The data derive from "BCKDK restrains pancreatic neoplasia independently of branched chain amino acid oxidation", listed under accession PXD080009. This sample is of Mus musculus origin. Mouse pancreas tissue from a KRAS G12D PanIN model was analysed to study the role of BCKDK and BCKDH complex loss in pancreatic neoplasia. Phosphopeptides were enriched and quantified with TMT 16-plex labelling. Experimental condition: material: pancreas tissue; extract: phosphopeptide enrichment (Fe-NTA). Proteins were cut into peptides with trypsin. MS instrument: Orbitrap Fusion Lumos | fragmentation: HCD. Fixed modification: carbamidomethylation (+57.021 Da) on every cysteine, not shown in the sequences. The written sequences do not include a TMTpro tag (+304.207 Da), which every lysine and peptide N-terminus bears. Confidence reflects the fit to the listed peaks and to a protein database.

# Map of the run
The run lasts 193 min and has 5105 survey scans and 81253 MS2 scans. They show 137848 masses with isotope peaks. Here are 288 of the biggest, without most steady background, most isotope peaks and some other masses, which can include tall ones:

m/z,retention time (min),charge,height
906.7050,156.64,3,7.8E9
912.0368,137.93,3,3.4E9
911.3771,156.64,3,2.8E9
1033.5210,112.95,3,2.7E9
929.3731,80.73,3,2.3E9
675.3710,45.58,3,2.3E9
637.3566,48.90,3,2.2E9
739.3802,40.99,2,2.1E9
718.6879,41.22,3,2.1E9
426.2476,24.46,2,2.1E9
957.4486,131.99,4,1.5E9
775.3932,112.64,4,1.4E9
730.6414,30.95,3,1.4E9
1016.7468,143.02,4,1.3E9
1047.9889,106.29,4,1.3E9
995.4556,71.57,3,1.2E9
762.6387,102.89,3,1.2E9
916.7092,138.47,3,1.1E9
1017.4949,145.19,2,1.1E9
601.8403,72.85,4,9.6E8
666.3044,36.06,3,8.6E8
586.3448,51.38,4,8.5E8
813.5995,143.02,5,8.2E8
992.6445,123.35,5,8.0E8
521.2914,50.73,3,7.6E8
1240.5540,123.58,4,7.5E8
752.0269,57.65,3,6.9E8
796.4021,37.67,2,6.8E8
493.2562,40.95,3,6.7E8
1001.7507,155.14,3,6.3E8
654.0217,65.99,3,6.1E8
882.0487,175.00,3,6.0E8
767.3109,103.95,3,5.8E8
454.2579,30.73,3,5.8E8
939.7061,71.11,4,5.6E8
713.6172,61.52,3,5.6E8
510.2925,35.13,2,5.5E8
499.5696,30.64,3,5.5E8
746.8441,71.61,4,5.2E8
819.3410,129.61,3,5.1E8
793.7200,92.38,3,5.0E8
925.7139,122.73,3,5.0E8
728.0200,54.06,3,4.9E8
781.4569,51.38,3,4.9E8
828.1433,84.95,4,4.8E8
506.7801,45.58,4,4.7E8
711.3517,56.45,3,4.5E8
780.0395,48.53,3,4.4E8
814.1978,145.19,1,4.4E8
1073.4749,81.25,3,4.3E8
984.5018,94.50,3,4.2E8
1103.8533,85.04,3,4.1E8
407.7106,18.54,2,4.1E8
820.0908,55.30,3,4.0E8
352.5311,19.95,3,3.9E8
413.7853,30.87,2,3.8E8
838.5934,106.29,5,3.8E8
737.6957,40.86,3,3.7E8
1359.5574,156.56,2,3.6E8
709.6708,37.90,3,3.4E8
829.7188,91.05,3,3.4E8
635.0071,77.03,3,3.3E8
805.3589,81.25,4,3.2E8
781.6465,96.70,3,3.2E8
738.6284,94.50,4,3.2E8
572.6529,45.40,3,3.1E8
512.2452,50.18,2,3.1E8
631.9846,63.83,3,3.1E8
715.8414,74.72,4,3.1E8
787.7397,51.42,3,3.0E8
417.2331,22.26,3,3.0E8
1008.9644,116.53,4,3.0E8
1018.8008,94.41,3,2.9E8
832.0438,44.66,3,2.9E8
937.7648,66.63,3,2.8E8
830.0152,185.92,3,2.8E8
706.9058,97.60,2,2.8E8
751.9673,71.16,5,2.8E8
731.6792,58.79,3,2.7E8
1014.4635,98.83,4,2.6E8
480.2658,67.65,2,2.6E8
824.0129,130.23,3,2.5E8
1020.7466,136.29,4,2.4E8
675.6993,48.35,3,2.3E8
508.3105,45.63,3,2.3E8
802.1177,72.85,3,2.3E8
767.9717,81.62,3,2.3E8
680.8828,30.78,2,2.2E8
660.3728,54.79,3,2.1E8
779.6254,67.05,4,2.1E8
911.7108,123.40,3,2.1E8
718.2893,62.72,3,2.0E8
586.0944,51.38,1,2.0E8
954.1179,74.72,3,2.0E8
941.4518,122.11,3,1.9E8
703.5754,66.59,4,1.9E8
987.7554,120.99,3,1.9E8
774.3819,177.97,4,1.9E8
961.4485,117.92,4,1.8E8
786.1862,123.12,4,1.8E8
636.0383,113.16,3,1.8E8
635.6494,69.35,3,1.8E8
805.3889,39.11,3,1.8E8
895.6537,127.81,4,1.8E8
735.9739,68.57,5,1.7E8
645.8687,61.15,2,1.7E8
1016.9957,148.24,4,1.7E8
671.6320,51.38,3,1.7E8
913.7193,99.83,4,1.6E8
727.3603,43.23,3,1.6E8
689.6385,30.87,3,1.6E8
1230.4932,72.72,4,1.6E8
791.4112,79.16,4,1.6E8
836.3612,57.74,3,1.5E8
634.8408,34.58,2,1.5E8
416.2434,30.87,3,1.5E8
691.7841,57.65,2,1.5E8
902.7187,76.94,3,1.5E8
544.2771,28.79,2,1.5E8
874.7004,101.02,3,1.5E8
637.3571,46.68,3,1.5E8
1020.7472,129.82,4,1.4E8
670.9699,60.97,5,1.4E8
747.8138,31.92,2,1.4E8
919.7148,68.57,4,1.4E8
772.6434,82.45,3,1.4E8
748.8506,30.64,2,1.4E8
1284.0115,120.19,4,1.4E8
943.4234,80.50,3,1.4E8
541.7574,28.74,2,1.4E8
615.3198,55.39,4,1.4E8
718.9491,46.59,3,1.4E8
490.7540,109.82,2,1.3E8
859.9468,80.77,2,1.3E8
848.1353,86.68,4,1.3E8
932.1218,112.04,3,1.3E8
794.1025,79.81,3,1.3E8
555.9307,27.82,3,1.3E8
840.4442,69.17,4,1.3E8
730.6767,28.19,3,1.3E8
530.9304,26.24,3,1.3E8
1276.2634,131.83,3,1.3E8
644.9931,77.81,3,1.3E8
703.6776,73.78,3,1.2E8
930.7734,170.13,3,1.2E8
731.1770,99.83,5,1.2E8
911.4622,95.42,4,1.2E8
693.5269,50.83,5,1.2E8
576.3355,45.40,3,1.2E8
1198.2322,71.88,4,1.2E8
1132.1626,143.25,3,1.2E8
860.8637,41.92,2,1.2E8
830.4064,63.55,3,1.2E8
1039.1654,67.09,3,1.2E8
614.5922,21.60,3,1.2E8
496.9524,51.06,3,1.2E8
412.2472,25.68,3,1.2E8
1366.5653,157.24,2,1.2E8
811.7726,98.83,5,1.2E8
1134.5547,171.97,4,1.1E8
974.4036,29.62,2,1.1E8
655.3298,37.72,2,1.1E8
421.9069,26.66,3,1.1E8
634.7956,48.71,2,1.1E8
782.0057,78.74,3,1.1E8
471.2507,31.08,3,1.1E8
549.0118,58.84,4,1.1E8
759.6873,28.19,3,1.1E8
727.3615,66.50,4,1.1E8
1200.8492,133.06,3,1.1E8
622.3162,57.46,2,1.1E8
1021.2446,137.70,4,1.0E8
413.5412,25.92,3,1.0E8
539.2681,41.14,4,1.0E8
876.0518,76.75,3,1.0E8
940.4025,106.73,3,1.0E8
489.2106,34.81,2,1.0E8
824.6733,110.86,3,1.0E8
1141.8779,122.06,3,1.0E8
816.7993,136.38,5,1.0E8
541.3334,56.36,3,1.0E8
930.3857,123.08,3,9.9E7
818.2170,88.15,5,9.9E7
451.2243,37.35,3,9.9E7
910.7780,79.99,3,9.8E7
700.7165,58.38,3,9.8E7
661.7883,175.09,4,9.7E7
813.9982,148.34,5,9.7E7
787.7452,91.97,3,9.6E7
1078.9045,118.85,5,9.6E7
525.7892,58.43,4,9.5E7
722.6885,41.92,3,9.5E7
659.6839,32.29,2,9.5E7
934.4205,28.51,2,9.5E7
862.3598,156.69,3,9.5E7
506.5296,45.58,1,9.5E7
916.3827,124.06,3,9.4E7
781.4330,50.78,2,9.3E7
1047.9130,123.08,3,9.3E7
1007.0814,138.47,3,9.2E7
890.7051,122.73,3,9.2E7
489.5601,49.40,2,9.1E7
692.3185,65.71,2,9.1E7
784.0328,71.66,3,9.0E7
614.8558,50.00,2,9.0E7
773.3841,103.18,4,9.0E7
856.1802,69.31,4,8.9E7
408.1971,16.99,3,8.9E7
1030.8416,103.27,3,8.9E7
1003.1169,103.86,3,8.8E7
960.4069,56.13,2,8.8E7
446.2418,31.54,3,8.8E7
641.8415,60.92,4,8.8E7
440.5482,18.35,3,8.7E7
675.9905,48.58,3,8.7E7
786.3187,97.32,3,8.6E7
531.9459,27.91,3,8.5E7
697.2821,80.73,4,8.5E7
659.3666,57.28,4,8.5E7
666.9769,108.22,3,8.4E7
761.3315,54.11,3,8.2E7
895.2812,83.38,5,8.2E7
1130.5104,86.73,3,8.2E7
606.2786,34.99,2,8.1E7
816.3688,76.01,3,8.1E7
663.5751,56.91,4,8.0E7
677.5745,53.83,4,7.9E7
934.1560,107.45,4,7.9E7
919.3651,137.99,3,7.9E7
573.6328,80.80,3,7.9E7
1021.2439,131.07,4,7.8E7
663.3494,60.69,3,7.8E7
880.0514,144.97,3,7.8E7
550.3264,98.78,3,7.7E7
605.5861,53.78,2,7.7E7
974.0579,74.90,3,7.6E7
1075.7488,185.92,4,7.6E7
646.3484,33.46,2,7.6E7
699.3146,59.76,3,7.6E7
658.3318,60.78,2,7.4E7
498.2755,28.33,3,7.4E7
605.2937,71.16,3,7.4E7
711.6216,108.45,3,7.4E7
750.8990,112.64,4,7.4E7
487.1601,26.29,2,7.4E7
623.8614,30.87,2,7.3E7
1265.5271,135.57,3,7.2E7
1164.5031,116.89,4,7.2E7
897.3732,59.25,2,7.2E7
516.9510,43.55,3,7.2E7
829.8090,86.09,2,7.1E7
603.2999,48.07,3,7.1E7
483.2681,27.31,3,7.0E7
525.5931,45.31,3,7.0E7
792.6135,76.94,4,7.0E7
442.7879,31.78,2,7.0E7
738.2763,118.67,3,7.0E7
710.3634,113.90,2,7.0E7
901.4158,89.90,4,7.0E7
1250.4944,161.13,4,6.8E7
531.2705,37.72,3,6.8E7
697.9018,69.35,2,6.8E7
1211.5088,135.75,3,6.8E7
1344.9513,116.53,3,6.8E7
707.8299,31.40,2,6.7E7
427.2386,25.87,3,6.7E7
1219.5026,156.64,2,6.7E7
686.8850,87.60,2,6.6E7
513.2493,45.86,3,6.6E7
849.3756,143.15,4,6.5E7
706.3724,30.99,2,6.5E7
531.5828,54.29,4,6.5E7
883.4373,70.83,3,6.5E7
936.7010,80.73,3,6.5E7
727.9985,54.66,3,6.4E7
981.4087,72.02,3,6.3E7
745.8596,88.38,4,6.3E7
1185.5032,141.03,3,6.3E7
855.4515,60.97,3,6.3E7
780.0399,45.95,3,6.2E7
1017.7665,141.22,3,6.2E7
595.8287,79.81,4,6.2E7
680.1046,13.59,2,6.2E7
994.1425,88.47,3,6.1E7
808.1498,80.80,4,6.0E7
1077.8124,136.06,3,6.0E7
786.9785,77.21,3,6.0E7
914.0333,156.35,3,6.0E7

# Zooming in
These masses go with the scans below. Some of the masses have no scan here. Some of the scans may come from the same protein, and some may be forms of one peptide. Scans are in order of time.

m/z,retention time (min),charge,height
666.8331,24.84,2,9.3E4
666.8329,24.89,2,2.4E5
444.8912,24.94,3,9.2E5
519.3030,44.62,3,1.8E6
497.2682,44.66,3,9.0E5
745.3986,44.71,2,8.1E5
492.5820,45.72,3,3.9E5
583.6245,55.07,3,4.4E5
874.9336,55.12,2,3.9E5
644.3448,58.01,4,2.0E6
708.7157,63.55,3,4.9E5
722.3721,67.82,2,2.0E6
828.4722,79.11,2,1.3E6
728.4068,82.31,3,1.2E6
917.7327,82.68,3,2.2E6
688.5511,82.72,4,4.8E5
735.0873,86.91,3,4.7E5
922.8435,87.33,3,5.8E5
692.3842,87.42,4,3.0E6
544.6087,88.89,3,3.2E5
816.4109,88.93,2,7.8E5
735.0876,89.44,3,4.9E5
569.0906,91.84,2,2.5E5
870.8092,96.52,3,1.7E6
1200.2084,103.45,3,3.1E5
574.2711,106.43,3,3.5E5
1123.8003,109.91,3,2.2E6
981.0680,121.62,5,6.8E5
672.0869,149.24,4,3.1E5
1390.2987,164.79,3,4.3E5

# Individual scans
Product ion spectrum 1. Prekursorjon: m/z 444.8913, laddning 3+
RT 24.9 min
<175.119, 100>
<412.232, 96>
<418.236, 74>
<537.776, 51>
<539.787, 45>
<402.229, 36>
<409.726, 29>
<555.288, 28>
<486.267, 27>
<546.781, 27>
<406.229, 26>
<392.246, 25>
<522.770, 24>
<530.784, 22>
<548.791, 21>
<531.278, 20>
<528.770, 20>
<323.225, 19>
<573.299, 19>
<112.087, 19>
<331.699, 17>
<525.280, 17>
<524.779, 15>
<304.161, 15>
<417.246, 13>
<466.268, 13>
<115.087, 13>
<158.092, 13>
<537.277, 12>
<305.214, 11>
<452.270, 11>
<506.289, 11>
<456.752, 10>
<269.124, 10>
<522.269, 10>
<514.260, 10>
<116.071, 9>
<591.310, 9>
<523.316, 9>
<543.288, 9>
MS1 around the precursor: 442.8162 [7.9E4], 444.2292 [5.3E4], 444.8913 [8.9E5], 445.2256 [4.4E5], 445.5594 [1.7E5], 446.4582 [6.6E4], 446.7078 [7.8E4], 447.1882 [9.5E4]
Assigned peaks: 175.119 (y(1)), 304.161 (y(2)), 417.246 (y(3)), 392.246 (b(1)), 506.289 (b(2)), 331.699 (b(3)++), 158.092 (y(1)-NH3), 486.267 (y(4)-H3PO4), 573.299 (y(5)-H3PO4), 409.726 (b(5)-H3PO4++), 466.268 (b(6)-H3PO4++), 530.784 (b(7)-H3PO4++), 412.232 (p-H3PO4+++), 112.087 (R-NH3 immonium), 305.214 (tag ion)
Proposed sequence: SNRSS(+79.97)IER (90%); SNRS(+79.97)SIER (5%)
The doubt is over which residue is modified.
From: Arginine/serine-rich protein PNISR (Pnisr, A2AJT4)

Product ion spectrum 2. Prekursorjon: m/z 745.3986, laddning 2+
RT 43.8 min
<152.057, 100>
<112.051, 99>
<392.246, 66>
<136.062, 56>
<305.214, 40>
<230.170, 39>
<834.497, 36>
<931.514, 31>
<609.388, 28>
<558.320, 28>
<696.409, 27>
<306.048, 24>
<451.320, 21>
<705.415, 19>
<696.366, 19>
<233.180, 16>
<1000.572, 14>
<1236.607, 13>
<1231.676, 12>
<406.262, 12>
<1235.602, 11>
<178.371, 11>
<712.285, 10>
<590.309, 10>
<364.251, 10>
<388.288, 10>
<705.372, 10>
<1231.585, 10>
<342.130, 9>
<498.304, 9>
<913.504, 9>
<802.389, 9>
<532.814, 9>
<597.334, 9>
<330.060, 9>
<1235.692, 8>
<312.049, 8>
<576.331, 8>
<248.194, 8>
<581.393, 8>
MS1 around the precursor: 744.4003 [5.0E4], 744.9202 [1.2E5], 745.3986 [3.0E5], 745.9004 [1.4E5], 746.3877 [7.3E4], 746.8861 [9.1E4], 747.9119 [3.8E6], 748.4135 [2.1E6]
Assigned peaks: 451.320 (y(1)), 609.388 (y(3)), 834.497 (y(5)), 392.246 (b(1)), 1000.572 (y(7)-H3PO4), 558.320 (b(3)-H3PO4), 364.251 (a(1)), 696.409 (p-H3PO4++), 305.214 (tag ion)
Proposed sequence: SPS(+79.97)PQGTK (99%)
From: Proline-rich protein 12 (Prr12, E9PYL2)

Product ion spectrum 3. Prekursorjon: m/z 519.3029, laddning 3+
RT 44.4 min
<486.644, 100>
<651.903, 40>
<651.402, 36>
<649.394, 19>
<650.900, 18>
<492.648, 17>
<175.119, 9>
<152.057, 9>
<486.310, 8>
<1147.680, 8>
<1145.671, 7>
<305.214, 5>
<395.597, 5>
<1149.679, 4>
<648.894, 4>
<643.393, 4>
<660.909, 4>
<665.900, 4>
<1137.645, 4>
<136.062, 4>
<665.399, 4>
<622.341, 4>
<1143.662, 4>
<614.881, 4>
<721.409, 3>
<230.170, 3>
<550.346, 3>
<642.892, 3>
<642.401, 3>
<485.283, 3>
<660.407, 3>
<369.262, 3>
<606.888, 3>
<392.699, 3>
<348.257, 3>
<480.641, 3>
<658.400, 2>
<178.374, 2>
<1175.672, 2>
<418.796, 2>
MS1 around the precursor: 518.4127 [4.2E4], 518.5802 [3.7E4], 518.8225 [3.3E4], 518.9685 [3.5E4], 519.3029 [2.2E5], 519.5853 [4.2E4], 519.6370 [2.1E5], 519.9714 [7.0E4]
Assigned peaks: 175.119 (y(1)), 369.262 (b(1)++), 418.796 (b(2)++), 485.283 (y(5)-H3PO4), 622.341 (y(6)-H3PO4), 721.409 (y(7)-H3PO4), 550.346 (b(5)-H3PO4++), 606.888 (b(6)-H3PO4++), 642.401 (b(7)-H3PO4++), 486.644 (p-H3PO4+++), 305.214 (tag ion)
Proposed sequence: KVHGS(+79.97)LAR (95%)
From: Ubiquitin-like FUBI-ribosomal protein eS30 fusion protein (Fau, P62862)

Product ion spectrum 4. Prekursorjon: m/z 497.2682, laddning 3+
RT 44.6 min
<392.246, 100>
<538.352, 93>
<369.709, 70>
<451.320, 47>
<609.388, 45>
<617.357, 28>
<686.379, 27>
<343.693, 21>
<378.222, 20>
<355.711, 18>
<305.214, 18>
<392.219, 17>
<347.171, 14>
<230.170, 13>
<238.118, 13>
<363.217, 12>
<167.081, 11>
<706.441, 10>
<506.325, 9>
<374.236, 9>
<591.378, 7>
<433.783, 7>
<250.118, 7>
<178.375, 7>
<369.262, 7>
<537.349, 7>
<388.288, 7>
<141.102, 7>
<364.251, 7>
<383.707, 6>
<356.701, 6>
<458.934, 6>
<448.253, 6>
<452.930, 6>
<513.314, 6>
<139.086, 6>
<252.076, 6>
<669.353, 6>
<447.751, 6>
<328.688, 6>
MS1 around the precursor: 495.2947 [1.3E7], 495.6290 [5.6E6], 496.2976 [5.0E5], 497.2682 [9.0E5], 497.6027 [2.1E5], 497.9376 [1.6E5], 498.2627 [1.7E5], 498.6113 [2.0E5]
Assigned peaks: 451.320 (y(1)), 538.352 (y(2)), 609.388 (y(3)), 706.441 (y(4)), 392.246 (b(1)), 617.357 (b(3)), 591.378 (y(3)-H2O), 686.379 (b(4)-H3PO4), 364.251 (a(1)), 305.214 (tag ion)
Proposed sequence: SPQS(+79.97)PASK (98%)
From: NHS-like protein 3 (Nhsl3, A2A7S8)

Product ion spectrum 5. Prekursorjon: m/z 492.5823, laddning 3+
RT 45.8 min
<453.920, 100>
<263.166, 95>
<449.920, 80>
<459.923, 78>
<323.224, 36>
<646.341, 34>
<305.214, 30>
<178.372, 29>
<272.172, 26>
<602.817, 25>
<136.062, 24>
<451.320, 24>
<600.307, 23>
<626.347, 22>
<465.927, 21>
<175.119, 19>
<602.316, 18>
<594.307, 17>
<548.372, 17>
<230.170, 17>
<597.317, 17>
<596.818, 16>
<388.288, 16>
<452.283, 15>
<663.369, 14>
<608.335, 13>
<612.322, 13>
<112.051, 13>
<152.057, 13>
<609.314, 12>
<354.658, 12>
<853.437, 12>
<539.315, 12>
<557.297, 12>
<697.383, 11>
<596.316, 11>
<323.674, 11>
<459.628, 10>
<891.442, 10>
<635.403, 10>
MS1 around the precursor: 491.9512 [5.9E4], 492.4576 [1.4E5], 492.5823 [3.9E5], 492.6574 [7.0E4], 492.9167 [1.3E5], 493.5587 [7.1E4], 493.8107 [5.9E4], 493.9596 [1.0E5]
Assigned peaks: 175.119 (y(1)), 272.172 (y(2)), 263.166 (y(4)++), 452.283 (b(1)), 539.315 (b(2)), 626.347 (b(3)), 697.383 (b(4)), 608.335 (b(3)-H2O), 853.437 (b(6)-H3PO4), 459.923 (p-H3PO4+++), 305.214 (tag ion)
Proposed sequence: FSSASS(+79.97)PRPR (95%)
From: NHS-like protein 3 (Nhsl3, A2A7S8)

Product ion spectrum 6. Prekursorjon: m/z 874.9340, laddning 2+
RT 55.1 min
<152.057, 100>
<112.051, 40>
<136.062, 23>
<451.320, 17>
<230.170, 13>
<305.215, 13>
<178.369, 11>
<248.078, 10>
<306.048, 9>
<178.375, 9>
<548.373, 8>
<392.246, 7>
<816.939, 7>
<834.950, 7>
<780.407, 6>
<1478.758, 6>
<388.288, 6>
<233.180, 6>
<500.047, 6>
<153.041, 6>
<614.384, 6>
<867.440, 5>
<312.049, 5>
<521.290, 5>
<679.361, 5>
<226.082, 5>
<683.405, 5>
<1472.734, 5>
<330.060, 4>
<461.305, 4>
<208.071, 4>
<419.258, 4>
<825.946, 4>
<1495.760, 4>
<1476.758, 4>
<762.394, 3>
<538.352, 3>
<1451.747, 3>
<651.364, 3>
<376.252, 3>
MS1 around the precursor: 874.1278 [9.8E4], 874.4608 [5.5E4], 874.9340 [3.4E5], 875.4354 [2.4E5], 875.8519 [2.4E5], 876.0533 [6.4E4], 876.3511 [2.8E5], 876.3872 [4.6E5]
Assigned peaks: 451.320 (y(1)), 614.384 (y(2)), 392.246 (b(1)), 521.290 (b(2)), 679.361 (b(4)), 780.407 (b(5)), 867.440 (b(6)), 683.405 (y(3)-H3PO4), 762.394 (b(5)-H2O), 651.364 (a(4)), 825.946 (p-H3PO4++), 305.215 (tag ion)
Proposed sequence: SEGTTSTS(+79.97)YK (90%); SEGTTST(+79.97)SYK (5%)
The doubt is over which residue is modified.
From: Palmitoyltransferase ZDHHC5 (Zdhhc5, Q8VDZ4)

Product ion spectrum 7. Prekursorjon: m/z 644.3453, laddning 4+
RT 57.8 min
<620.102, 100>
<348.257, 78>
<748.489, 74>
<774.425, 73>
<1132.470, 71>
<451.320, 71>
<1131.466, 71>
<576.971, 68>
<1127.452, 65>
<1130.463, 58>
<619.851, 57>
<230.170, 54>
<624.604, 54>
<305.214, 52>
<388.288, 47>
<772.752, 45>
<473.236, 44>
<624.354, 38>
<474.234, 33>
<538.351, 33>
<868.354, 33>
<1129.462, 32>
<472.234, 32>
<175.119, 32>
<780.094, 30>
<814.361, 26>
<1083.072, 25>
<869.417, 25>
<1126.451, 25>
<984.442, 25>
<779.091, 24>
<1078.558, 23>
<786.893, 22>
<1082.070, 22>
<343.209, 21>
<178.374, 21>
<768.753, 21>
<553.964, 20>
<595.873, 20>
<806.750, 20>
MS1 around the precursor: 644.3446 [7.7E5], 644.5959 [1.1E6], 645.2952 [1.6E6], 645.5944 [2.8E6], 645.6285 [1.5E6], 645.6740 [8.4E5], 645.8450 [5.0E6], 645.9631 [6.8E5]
Assigned peaks: 451.320 (y(1)), 538.351 (y(2)), 748.489 (y(4)), 869.417 (b(6)), 984.442 (b(7)), 553.964 (b(10)+++), 619.851 (p-H3PO4++++), 305.214 (tag ion), 620.102 (p-H3PO4++++ isotope)
Proposed sequence: TSSSSDDSKRS(+79.97)PLSK (80%); TSSSSDDS(+79.97)KRSPLSK (10%)
The doubt is over which residue is modified.
From: Palmitoyltransferase ZDHHC5 (Zdhhc5, Q8VDZ4)

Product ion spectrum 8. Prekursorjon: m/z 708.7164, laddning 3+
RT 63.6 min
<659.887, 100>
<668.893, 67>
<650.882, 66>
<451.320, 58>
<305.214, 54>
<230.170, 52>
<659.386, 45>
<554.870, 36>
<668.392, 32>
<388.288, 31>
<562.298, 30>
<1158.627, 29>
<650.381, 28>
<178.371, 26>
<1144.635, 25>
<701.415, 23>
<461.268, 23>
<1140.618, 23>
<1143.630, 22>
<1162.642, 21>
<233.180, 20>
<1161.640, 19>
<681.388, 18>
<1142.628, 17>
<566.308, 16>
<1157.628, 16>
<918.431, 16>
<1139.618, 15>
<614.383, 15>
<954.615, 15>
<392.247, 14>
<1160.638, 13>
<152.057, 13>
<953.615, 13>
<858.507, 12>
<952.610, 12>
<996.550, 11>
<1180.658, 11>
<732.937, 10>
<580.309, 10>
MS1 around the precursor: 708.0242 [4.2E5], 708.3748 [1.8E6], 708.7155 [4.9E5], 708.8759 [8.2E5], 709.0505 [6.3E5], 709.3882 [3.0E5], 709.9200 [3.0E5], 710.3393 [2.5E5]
Assigned peaks: 451.320 (y(1)), 554.870 (y(4)++), 732.937 (y(8)++), 562.298 (b(3)-H3PO4), 918.431 (b(7)-H3PO4), 305.214 (tag ion)
Proposed sequence: MGS(+79.97)PGSDPQKK (60%); MGSPGS(+79.97)DPQKK (10%)
The doubt is over which residue is modified.
From: NHS-like protein 3 (Nhsl3, A2A7S8), if the peptide is right

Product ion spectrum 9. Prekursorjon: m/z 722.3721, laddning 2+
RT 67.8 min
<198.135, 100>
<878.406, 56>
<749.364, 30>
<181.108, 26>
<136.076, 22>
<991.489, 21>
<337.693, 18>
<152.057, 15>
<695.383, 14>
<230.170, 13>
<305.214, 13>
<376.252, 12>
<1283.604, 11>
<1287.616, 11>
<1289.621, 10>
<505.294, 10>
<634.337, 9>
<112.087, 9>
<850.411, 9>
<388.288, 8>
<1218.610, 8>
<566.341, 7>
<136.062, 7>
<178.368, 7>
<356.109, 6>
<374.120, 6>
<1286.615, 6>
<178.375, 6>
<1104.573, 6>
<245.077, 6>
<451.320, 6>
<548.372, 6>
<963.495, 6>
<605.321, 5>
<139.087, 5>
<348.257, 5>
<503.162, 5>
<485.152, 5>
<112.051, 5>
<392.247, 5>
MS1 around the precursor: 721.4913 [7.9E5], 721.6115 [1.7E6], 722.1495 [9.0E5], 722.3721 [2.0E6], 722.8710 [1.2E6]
Assigned peaks: 451.320 (y(1)), 695.383 (y(3)), 376.252 (b(1)), 505.294 (b(2)), 634.337 (b(3)), 749.364 (b(4)), 878.406 (b(5)), 348.257 (a(1)), 850.411 (a(5)), 356.109 (EED-H2O internal), 374.120 (EED internal), 503.162 (EEDE internal), 305.214 (tag ion)
Proposed sequence: AEEDEDK (90%)
From: Palmitoyltransferase ZDHHC5 (Zdhhc5, Q8VDZ4)

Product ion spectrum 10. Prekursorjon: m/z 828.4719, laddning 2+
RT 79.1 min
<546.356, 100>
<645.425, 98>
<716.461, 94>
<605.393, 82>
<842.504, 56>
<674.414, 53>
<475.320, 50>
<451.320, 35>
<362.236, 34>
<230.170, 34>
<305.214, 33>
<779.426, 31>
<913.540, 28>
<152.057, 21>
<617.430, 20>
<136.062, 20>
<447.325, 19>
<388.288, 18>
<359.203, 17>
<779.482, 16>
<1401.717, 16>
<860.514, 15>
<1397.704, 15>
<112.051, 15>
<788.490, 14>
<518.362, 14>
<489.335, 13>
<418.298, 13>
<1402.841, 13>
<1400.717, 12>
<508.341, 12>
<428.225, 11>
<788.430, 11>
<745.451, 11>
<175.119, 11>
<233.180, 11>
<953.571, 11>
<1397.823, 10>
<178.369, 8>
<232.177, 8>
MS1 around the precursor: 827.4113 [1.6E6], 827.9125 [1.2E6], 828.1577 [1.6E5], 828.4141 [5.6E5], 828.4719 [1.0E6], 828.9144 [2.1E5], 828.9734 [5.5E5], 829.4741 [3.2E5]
Assigned peaks: 451.320 (y(1)), 508.341 (y(2)), 605.393 (y(3)), 362.236 (b(1)), 475.320 (b(2)), 546.356 (b(3)), 645.425 (b(4)), 716.461 (b(5)), 674.414 (y(4)-H3PO4), 745.451 (y(5)-H3PO4), 842.504 (y(6)-H3PO4), 913.540 (y(7)-H3PO4), 953.571 (b(8)-H3PO4), 447.325 (a(2)), 518.362 (a(3)), 617.430 (a(4)), 779.482 (p-H3PO4++), 305.214 (tag ion)
Proposed sequence: GLAVAPAS(+79.97)PGK (99%)
From: NHS-like protein 3 (Nhsl3, A2A7S8)

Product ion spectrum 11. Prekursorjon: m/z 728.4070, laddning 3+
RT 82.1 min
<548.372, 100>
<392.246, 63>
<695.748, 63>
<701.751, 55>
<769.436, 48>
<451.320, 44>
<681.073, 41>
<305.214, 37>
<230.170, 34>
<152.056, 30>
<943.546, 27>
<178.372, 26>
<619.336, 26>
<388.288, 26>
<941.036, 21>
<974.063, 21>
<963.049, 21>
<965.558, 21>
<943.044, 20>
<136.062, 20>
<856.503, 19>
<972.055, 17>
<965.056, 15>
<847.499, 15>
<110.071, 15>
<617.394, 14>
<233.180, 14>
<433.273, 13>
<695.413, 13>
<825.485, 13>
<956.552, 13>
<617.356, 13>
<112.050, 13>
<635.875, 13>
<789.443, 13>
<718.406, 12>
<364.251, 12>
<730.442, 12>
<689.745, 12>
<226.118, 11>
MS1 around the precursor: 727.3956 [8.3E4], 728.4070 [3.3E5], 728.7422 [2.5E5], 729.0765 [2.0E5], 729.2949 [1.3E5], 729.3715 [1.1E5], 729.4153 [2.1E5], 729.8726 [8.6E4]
Assigned peaks: 451.320 (y(1)), 548.372 (y(2)), 392.246 (b(1)), 617.356 (b(3)), 730.442 (b(4)), 635.875 (b(9)++), 617.394 (y(3)-H3PO4), 847.499 (y(13)-H3PO4++), 769.436 (b(12)-H3PO4++), 364.251 (a(1)), 695.748 (p-H3PO4+++), 305.214 (tag ion)
Proposed sequence: SPQLSLSPRPTS(+79.97)PK (98%)
From: Protein Wiz (Wiz, O88286)

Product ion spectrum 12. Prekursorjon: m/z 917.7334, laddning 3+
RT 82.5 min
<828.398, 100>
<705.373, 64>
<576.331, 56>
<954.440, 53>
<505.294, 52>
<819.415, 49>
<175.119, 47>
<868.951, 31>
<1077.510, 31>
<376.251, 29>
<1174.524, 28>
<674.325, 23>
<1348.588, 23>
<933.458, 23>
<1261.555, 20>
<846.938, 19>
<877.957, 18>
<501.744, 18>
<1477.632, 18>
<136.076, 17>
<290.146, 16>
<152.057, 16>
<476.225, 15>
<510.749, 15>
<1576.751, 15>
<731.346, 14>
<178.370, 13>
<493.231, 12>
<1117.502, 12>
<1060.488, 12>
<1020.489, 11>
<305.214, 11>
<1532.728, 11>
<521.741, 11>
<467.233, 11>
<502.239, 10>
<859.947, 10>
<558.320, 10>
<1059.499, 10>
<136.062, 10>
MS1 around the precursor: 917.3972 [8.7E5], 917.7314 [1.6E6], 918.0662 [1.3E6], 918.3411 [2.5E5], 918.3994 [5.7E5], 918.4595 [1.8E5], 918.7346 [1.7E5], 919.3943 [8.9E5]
Assigned peaks: 175.119 (y(1)), 290.146 (y(2)), 476.225 (y(3)), 674.325 (y(5)), 731.346 (y(6)), 828.398 (y(7)), 376.251 (b(1)), 505.294 (b(2)), 576.331 (b(3)), 705.373 (b(4)), 819.415 (b(5)), 933.458 (b(6)), 1020.489 (b(7)), 1077.510 (b(8)), 954.440 (y(9)-H3PO4), 1117.502 (y(10)-H3PO4), 1174.524 (y(11)-H3PO4), 1261.555 (y(12)-H3PO4), 1348.588 (y(13)-H3PO4), 1477.632 (y(14)-H3PO4), 558.320 (b(3)-H2O), 1059.499 (b(8)-H2O), 1060.488 (b(8)-NH3), 136.076 (Y immonium), 305.214 (tag ion)
Proposed sequence: AEAENNSGVESSGYGS(+79.97)PGPTWDR (99%)
From: Isoform 2 of ATP-dependent RNA helicase A (Dhx9, O70133-2) (or a close relative)

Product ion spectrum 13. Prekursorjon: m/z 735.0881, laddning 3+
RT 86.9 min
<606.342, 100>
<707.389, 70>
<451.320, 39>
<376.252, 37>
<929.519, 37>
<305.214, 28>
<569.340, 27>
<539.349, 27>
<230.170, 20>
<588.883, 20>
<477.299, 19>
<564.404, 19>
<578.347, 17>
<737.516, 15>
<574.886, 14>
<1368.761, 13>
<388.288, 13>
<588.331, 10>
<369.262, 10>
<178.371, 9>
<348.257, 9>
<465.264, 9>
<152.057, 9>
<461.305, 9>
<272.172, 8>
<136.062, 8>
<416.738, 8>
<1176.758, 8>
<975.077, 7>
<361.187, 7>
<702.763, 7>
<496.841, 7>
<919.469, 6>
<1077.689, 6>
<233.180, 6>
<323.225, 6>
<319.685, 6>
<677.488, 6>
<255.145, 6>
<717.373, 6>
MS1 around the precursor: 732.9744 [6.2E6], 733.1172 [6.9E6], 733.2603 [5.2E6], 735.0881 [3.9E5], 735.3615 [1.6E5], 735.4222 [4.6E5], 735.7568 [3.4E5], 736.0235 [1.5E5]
Assigned peaks: 272.172 (y(2)), 569.340 (y(5)), 737.516 (b(1)), 369.262 (b(1)++), 461.305 (b(3)++), 1077.689 (b(5)), 539.349 (b(5)++), 1176.758 (b(6)), 588.883 (b(6)++), 255.145 (y(2)-NH3), 319.685 (y(6)-H3PO4++), 416.738 (y(8)-H3PO4++), 929.519 (y(9)-H3PO4), 465.264 (y(9)-H3PO4++), 1368.761 (y(14)-H3PO4), 305.214 (tag ion)
Proposed sequence: KPSVGVPPPS(+79.97)PSLPR (99%)
From: NHS-like protein 3 (Nhsl3, A2A7S8)

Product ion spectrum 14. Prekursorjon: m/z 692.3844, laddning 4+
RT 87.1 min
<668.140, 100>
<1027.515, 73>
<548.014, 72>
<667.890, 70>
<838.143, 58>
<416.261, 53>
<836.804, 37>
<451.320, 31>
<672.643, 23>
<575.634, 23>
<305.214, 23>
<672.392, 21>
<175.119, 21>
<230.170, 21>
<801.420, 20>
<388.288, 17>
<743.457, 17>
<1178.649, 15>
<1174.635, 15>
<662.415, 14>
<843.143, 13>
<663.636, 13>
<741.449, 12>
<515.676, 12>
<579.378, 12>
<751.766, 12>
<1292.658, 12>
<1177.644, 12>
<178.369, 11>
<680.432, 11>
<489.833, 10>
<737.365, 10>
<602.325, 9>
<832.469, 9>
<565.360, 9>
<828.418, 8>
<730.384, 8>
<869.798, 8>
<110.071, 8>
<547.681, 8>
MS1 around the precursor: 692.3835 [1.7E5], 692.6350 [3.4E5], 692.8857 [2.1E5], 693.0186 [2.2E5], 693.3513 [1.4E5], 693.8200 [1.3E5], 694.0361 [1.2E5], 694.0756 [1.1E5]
Assigned peaks: 175.119 (y(1)), 416.261 (y(3)), 602.325 (y(5)), 730.384 (y(6)), 801.420 (y(7)), 1027.515 (y(9)), 489.833 (b(3)++), 1292.658 (y(12)-H3PO4), 680.432 (b(6)-NH3++), 667.890 (p-H3PO4++++), 305.214 (tag ion), 668.140 (p-H3PO4++++ isotope)
Proposed sequence: KLQLERPVS(+79.97)PEAQADLQR (90%)
From: NHS-like protein 3 (Nhsl3, A2A7S8)

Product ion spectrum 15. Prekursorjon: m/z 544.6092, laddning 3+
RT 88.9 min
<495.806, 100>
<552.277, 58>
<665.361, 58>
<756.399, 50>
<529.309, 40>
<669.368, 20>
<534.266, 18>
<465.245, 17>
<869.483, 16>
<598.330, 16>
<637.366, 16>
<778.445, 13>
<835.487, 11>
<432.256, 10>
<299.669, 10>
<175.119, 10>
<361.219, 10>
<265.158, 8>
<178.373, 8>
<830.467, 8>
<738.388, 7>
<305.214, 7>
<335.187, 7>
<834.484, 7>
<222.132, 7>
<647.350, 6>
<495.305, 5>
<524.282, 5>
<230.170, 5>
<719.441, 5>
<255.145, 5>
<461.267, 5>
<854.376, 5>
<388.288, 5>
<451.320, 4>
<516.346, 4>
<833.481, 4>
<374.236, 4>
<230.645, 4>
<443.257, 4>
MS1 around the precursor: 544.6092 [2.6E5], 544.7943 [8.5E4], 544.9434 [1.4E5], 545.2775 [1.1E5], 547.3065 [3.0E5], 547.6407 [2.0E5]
Assigned peaks: 175.119 (y(1)), 361.219 (y(3)), 432.256 (y(4)), 529.309 (y(5)), 265.158 (y(5)++), 854.376 (y(8)), 465.245 (b(1)), 552.277 (b(2)), 665.361 (b(3)), 778.445 (b(4)), 598.330 (y(6)-H3PO4), 299.669 (y(6)-H3PO4++), 669.368 (y(7)-H3PO4), 335.187 (y(7)-H3PO4++), 756.399 (y(8)-H3PO4), 869.483 (y(9)-H3PO4), 534.266 (b(2)-H2O), 647.350 (b(3)-H2O), 524.282 (a(2)), 637.366 (a(3)), 305.214 (tag ion)
Proposed sequence: CSLLSAS(+79.97)PASVR (99%)
From: NHS-like protein 3 (Nhsl3, A2A7S8)

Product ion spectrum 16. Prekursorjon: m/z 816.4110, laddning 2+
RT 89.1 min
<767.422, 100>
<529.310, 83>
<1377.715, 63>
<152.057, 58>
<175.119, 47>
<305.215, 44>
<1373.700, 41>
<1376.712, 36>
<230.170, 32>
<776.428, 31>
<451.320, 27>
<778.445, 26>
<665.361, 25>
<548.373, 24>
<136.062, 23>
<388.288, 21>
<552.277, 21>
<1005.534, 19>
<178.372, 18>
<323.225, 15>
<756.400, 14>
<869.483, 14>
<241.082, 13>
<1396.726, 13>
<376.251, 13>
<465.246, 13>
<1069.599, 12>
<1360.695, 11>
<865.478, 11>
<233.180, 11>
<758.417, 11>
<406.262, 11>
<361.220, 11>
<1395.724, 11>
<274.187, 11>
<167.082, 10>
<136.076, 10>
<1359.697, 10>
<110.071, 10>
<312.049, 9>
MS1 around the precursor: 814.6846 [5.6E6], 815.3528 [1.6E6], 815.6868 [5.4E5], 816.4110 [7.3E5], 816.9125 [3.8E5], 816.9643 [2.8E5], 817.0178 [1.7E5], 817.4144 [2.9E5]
Same neutral mass as scan 15, in a different charge state and at about the same time. The peaks in common include scan 15's b(1), b(2), b(3), b(4), y(1), y(3) and y(5).
Assigned peaks: 175.119 (y(1)), 274.187 (y(2)), 361.220 (y(3)), 529.310 (y(5)), 465.246 (b(1)), 552.277 (b(2)), 665.361 (b(3)), 778.445 (b(4)), 865.478 (b(5)), 756.400 (y(8)-H3PO4), 869.483 (y(9)-H3PO4), 1069.599 (y(11)-H3PO4), 1005.534 (b(7)-H3PO4), 767.422 (p-H3PO4++), 305.215 (tag ion)
Proposed sequence: CSLLSAS(+79.97)PASVR (99%)
From: NHS-like protein 3 (Nhsl3, A2A7S8)

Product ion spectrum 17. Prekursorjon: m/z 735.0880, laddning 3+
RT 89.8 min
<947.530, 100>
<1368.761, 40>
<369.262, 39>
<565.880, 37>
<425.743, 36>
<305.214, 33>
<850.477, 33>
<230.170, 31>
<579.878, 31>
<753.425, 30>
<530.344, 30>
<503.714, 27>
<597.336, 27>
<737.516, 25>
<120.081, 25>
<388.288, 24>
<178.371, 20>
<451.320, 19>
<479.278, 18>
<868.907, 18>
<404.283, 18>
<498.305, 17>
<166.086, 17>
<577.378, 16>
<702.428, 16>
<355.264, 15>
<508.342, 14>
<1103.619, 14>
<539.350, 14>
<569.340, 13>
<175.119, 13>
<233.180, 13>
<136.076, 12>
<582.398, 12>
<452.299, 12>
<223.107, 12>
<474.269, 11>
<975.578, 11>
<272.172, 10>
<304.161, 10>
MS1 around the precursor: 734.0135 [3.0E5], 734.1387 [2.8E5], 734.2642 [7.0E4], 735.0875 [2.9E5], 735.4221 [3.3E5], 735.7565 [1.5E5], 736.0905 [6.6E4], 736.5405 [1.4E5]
The same precursor as scan 13, but 3 min later. A modification may sit on another residue here, which would move the fragments between the two sites. Shared peaks include scan 13's b(1), b(1)++, y(2) and y(5).
Assigned peaks: 175.119 (y(1)), 272.172 (y(2)), 569.340 (y(5)), 753.425 (y(7)), 850.477 (y(8)), 425.743 (y(8)++), 947.530 (y(9)), 474.269 (y(9)++), 1103.619 (y(11)), 737.516 (b(1)), 369.262 (b(1)++), 1368.761 (y(14)-H3PO4), 452.299 (b(3)-H3PO4++), 530.344 (b(5)-H3PO4++), 579.878 (b(6)-H3PO4++), 702.428 (p-H3PO4+++), 305.214 (tag ion)
Proposed sequence: KPS(+79.97)VGVPPPSPSLPR (99%)
From: NHS-like protein 3 (Nhsl3, A2A7S8)

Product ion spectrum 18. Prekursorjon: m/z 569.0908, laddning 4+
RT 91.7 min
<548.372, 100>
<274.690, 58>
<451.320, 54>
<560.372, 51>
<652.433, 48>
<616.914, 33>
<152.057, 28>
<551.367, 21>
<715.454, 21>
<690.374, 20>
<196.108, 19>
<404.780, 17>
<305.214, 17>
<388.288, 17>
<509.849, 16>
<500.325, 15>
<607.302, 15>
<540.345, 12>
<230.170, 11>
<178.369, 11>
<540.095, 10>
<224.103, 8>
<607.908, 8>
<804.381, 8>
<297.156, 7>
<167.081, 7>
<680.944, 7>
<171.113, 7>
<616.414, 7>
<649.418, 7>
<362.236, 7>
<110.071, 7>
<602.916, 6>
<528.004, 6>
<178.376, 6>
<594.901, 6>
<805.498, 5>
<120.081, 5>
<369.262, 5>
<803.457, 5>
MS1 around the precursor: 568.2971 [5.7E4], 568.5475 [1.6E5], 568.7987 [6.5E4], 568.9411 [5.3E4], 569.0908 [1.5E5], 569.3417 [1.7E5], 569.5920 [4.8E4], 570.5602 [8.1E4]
Assigned peaks: 451.320 (y(1)), 548.372 (y(2)), 274.690 (y(2)++), 649.418 (y(3)), 369.262 (b(1)++), 404.780 (b(2)++), 509.849 (b(4)++), 560.372 (b(5)++), 616.914 (b(6)++), 652.433 (b(7)++), 680.944 (b(8)++), 551.367 (b(5)-H2O++), 607.908 (b(6)-H2O++), 715.454 (b(9)-H3PO4++), 305.214 (tag ion)
Proposed sequence: KAPLTLAGS(+79.97)PTPK (95%)
From: Protein Wiz (Wiz, O88286)

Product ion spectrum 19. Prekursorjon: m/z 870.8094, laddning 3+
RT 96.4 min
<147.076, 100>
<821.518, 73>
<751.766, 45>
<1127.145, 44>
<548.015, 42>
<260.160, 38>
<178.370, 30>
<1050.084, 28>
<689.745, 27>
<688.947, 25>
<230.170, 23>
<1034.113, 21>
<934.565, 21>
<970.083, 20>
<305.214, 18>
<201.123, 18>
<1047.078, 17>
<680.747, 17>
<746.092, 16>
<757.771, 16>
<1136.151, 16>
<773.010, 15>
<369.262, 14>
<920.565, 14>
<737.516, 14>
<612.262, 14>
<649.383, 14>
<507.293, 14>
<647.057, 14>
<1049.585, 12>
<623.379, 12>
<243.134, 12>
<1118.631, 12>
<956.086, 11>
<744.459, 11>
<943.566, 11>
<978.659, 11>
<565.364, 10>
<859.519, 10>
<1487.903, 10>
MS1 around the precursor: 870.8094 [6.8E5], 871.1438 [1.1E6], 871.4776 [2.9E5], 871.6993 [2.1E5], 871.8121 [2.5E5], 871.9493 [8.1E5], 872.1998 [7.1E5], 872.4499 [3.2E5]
Assigned peaks: 147.076 (y(1)), 260.160 (y(2)), 737.516 (b(1)), 369.262 (b(1)++), 978.659 (b(3)), 688.947 (b(6)++), 243.134 (y(2)-NH3), 821.518 (b(9)-H3PO4++), 934.565 (b(11)-H3PO4++), 970.083 (b(12)-H3PO4++), 1034.113 (b(13)-H3PO4++), 1127.145 (b(15)-H3PO4++), 612.262 (PEAQAD internal), 305.214 (tag ion)
Proposed sequence: KLQLERPVS(+79.97)PEAQADLQ (99%)
From: NHS-like protein 3 (Nhsl3, A2A7S8)

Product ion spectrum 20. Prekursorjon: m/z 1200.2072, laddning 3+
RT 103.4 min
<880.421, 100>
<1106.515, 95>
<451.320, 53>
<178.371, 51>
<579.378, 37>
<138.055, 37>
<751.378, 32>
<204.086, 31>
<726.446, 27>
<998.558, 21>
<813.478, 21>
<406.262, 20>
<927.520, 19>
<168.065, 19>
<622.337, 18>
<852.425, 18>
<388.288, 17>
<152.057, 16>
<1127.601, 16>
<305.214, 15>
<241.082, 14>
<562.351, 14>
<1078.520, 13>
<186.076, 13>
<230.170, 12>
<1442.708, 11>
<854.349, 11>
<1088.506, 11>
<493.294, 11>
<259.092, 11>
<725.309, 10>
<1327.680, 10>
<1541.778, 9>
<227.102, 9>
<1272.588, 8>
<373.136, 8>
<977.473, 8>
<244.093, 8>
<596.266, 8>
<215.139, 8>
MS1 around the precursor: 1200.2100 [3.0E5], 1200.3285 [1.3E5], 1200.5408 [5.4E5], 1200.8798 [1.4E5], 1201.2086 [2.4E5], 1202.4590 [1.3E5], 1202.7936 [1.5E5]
Assigned peaks: 451.320 (y(1)), 579.378 (y(2)), 726.446 (y(3)), 813.478 (y(4)), 927.520 (y(5)), 998.558 (y(6)), 1127.601 (y(7)), 1327.680 (y(9)), 1442.708 (y(10)), 1541.778 (y(11)), 406.262 (b(1)), 493.294 (b(2)), 622.337 (b(3)), 751.378 (b(4)), 880.421 (b(5)), 977.473 (b(6)), 1106.515 (b(7)), 562.351 (y(2)-NH3), 1088.506 (b(7)-H2O), 1272.588 (b(9)-H3PO4), 852.425 (a(5)), 1078.520 (a(7)), 227.102 (EP internal), 241.082 (EE-H2O internal), 244.093 (EN internal), 259.092 (EE internal), 373.136 (ENE internal), 305.214 (tag ion)
Proposed sequence: TSEEEPEPS(+79.97)VSENEEVDAEEANSFQK (65%); TSEEEPEPSVS(+79.97)ENEEVDAEEANSFQK (35%)
The doubt is over which residue is modified.
From: Beta-taxilin (Txlnb, Q8VBT1)

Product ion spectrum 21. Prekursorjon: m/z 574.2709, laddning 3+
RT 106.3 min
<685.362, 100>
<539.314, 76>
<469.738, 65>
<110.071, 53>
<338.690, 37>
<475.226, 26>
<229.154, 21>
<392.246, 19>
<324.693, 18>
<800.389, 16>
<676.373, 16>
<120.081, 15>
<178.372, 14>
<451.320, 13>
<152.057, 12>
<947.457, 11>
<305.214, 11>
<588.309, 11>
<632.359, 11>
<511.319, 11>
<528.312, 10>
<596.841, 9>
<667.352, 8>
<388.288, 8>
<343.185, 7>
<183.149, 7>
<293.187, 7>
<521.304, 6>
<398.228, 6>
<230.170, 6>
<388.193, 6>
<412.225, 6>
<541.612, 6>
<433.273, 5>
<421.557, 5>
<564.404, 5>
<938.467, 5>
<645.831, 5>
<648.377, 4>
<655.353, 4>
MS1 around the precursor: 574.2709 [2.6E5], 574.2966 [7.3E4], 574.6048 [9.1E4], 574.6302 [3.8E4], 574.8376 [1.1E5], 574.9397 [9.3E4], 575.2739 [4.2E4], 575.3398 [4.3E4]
Assigned peaks: 392.246 (b(1)), 539.314 (b(2)), 676.373 (b(3)), 338.690 (b(3)++), 412.225 (b(4)++), 938.467 (b(5)), 469.738 (b(5)++), 388.193 (y(4)-H3PO4), 475.226 (y(5)-H3PO4), 588.309 (y(6)-H3PO4), 685.362 (y(7)-H3PO4), 343.185 (y(7)-H3PO4++), 800.389 (y(8)-H3PO4), 947.457 (y(9)-H3PO4), 521.304 (b(2)-H2O), 511.319 (a(2)), 648.377 (a(3)), 541.612 (p-H3PO4+++), 110.071 (H immonium), 120.081 (F immonium), 305.214 (tag ion)
Proposed sequence: SFHFDPLSSGS(+79.97)R (50%); SFHFDPLSS(+79.97)GSR (40%); SFHFDPLS(+79.97)SGSR (5%)
The doubt is over which residue is modified.
From: Palmitoyltransferase ZDHHC5 (Zdhhc5, Q8VDZ4)

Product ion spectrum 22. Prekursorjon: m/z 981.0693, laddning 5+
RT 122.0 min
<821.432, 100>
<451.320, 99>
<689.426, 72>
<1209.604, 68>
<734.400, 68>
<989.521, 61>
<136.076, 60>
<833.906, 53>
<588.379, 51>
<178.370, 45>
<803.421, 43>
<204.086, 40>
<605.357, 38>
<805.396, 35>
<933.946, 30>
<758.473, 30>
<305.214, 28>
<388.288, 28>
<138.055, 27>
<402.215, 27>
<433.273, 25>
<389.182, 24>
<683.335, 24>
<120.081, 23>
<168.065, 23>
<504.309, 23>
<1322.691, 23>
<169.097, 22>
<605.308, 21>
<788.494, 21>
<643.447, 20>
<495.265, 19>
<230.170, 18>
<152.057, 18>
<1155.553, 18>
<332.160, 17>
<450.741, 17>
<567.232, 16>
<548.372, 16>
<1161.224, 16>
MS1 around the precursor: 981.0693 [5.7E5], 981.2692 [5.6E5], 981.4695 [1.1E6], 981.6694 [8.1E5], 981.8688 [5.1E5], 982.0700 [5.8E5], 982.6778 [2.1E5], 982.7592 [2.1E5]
Assigned peaks: 451.320 (y(1)), 588.379 (y(2)), 689.426 (y(3)), 788.494 (y(4)), 683.335 (y(9)++), 805.396 (y(11)++), 833.906 (y(12)++), 933.946 (y(14)++), 433.273 (b(1)), 504.309 (b(2)), 605.357 (b(3)), 734.400 (b(4)), 821.432 (b(5)), 989.521 (b(7)), 1209.604 (b(9)), 1322.691 (b(10)), 803.421 (b(5)-H2O), 169.097 (PA internal), 332.160 (PAY internal), 389.182 (PAYG internal), 643.447 (PLK internal), 758.473 (PLKD internal), 120.081 (F immonium), 136.076 (Y immonium), 305.214 (tag ion)
Proposed sequence: QATESPAYGIPLKDGS(+79.97)EQTDEEAEGPFSDDEMVTHK (60%); QATESPAYGIPLKDGSEQT(+79.97)DEEAEGPFSDDEMVTHK (30%)
The doubt is over which residue is modified.
From: Receptor expression-enhancing protein 3 (Reep3, Q99KK1)

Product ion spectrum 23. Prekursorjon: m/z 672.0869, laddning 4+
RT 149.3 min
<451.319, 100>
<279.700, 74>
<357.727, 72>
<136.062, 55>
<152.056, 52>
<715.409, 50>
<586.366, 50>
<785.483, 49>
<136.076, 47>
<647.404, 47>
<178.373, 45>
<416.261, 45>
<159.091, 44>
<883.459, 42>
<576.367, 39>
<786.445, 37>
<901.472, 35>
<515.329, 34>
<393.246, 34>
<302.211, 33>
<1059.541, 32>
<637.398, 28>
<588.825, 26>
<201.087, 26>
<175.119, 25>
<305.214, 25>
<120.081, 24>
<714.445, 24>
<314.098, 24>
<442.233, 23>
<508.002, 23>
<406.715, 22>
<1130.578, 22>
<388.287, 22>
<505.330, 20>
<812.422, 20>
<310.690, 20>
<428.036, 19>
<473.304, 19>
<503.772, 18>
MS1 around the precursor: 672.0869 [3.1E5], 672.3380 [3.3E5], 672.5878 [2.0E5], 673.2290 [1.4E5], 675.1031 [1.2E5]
Assigned peaks: 175.119 (y(1)), 416.261 (y(3)), 515.329 (y(4)), 586.366 (y(5)), 715.409 (y(6)), 786.445 (y(7)), 901.472 (y(8)), 1059.541 (y(10)), 1130.578 (y(11)), 812.422 (b(4)), 883.459 (b(5)), 442.233 (y(8)-H2O++), 473.304 (b(2)-H3PO4), 714.445 (b(4)-H3PO4), 785.483 (b(5)-H3PO4), 305.214 (tag ion)
Proposed sequence: VS(+79.97)LQALEAETEAGTDAEAVIQR (99%)
From: NHS-like protein 3 (Nhsl3, A2A7S8)

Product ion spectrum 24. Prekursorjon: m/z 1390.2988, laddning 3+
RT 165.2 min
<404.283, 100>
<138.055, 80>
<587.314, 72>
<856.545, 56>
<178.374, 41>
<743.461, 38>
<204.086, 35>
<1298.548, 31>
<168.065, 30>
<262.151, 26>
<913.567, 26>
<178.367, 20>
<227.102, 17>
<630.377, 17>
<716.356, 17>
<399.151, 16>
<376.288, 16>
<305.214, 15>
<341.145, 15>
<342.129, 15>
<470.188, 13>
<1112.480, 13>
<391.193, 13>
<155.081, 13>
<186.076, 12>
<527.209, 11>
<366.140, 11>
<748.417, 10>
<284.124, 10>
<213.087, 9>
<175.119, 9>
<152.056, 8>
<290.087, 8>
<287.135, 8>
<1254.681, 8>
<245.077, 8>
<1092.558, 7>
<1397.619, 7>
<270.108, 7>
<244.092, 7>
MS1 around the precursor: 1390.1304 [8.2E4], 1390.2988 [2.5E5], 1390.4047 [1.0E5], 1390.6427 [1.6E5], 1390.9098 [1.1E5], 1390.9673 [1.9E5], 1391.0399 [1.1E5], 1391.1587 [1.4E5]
Assigned peaks: 175.119 (y(1)), 262.151 (y(2)), 391.193 (y(3)), 587.314 (y(5)), 716.356 (y(6)), 404.283 (b(1)), 630.377 (b(3)), 743.461 (b(4)), 856.545 (b(5)), 913.567 (b(6)), 1254.681 (b(9)), 376.288 (a(1)), 155.081 (GP internal), 213.087 (PD internal), 227.102 (PE internal), 244.092 (DQ internal), 245.077 (ED internal), 270.108 (GPD internal), 284.124 (GPE internal), 341.145 (PDQ internal), 342.129 (PED internal), 399.151 (GPED internal), 470.188 (PEDQ internal), 305.214 (tag ion)
Proposed sequence: VPELLGPEDQLVLGPDQPEDEVGES(+79.97)S(+79.97)EEEPVESR at M+1 (90%)
From: Caveolae-associated protein 3 (Cavin3, Q91VJ2)

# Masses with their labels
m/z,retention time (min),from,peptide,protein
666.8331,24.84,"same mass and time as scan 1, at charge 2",SNRSS(+79.97)IER (site uncertain),Pnisr
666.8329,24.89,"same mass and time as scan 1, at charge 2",SNRSS(+79.97)IER (site uncertain),Pnisr
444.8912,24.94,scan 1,SNRSS(+79.97)IER (site uncertain),Pnisr
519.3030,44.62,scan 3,KVHGS(+79.97)LAR,Fau
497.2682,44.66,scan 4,SPQS(+79.97)PASK,Nhsl3
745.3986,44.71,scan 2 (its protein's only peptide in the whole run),SPS(+79.97)PQGTK,Prr12 (rests on one peptide)
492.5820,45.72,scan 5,FSSASS(+79.97)PRPR,Nhsl3
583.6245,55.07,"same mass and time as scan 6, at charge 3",SEGTTSTS(+79.97)YK (site uncertain),Zdhhc5
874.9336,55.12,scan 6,SEGTTSTS(+79.97)YK (site uncertain),Zdhhc5
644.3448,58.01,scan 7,TSSSSDDSKRS(+79.97)PLSK (site uncertain),Zdhhc5
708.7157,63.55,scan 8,MGS(+79.97)PGSDPQKK (uncertain),"Nhsl3, if the peptide is right"
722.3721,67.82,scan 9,AEEDEDK,Zdhhc5
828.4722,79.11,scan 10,GLAVAPAS(+79.97)PGK,Nhsl3
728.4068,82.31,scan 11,SPQLSLSPRPTS(+79.97)PK,Wiz
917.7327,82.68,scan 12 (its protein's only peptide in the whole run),AEAENNSGVESSGYGS(+79.97)PGPTWDR,Dhx9 (or a close relative) (rests on one peptide)
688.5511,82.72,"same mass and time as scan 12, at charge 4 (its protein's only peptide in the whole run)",AEAENNSGVESSGYGS(+79.97)PGPTWDR,Dhx9 (or a close relative) (rests on one peptide)
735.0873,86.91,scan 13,KPSVGVPPPS(+79.97)PSLPR,Nhsl3
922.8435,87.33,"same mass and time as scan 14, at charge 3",KLQLERPVS(+79.97)PEAQADLQR,Nhsl3
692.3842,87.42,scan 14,KLQLERPVS(+79.97)PEAQADLQR,Nhsl3
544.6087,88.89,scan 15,CSLLSAS(+79.97)PASVR,Nhsl3
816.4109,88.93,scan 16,CSLLSAS(+79.97)PASVR,Nhsl3
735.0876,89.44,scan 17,KPS(+79.97)VGVPPPSPSLPR,Nhsl3
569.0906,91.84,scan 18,KAPLTLAGS(+79.97)PTPK,Wiz
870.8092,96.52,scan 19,KLQLERPVS(+79.97)PEAQADLQ,Nhsl3
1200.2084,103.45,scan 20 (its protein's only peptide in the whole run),TSEEEPEPS(+79.97)VSENEEVDAEEANSFQK (site uncertain),Txlnb (rests on one peptide)
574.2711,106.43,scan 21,SFHFDPLSSGS(+79.97)R (site uncertain),Zdhhc5
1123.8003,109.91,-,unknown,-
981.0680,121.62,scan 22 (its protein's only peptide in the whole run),QATESPAYGIPLKDGS(+79.97)EQTDEEAEGPFSDDEMVTHK (site uncertain),Reep3 (rests on one peptide)
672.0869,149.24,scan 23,VS(+79.97)LQALEAETEAGTDAEAVIQR,Nhsl3
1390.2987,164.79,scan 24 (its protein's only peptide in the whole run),VPELLGPEDQLVLGPDQPEDEVGES(+79.97)S(+79.97)EEEPVESR at M+1,Cavin3 (rests on one peptide)

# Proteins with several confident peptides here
- Scans 4, 5, 10, 13, 14, 15, 16, 17, 19 and 23: 8 peptides of NHS-like protein 3 (Nhsl3, A2A7S8). These scans cover residues 212-233, 319-330, 335-344, 536-546, 883-890, 901-918 and 950-964 of its 1013 residues. Scan 8 may belong here too.
- Scans 6, 7, 9 and 21: 4 peptides of Palmitoyltransferase ZDHHC5 (Zdhhc5, Q8VDZ4). These scans cover residues 76-82, 415-426, 448-457 and 583-597 of its 715 residues.
- Scans 11 and 18: 2 peptides of Protein Wiz (Wiz, O88286). These scans cover residues 1021-1033 and 1039-1052 of its 1684 residues.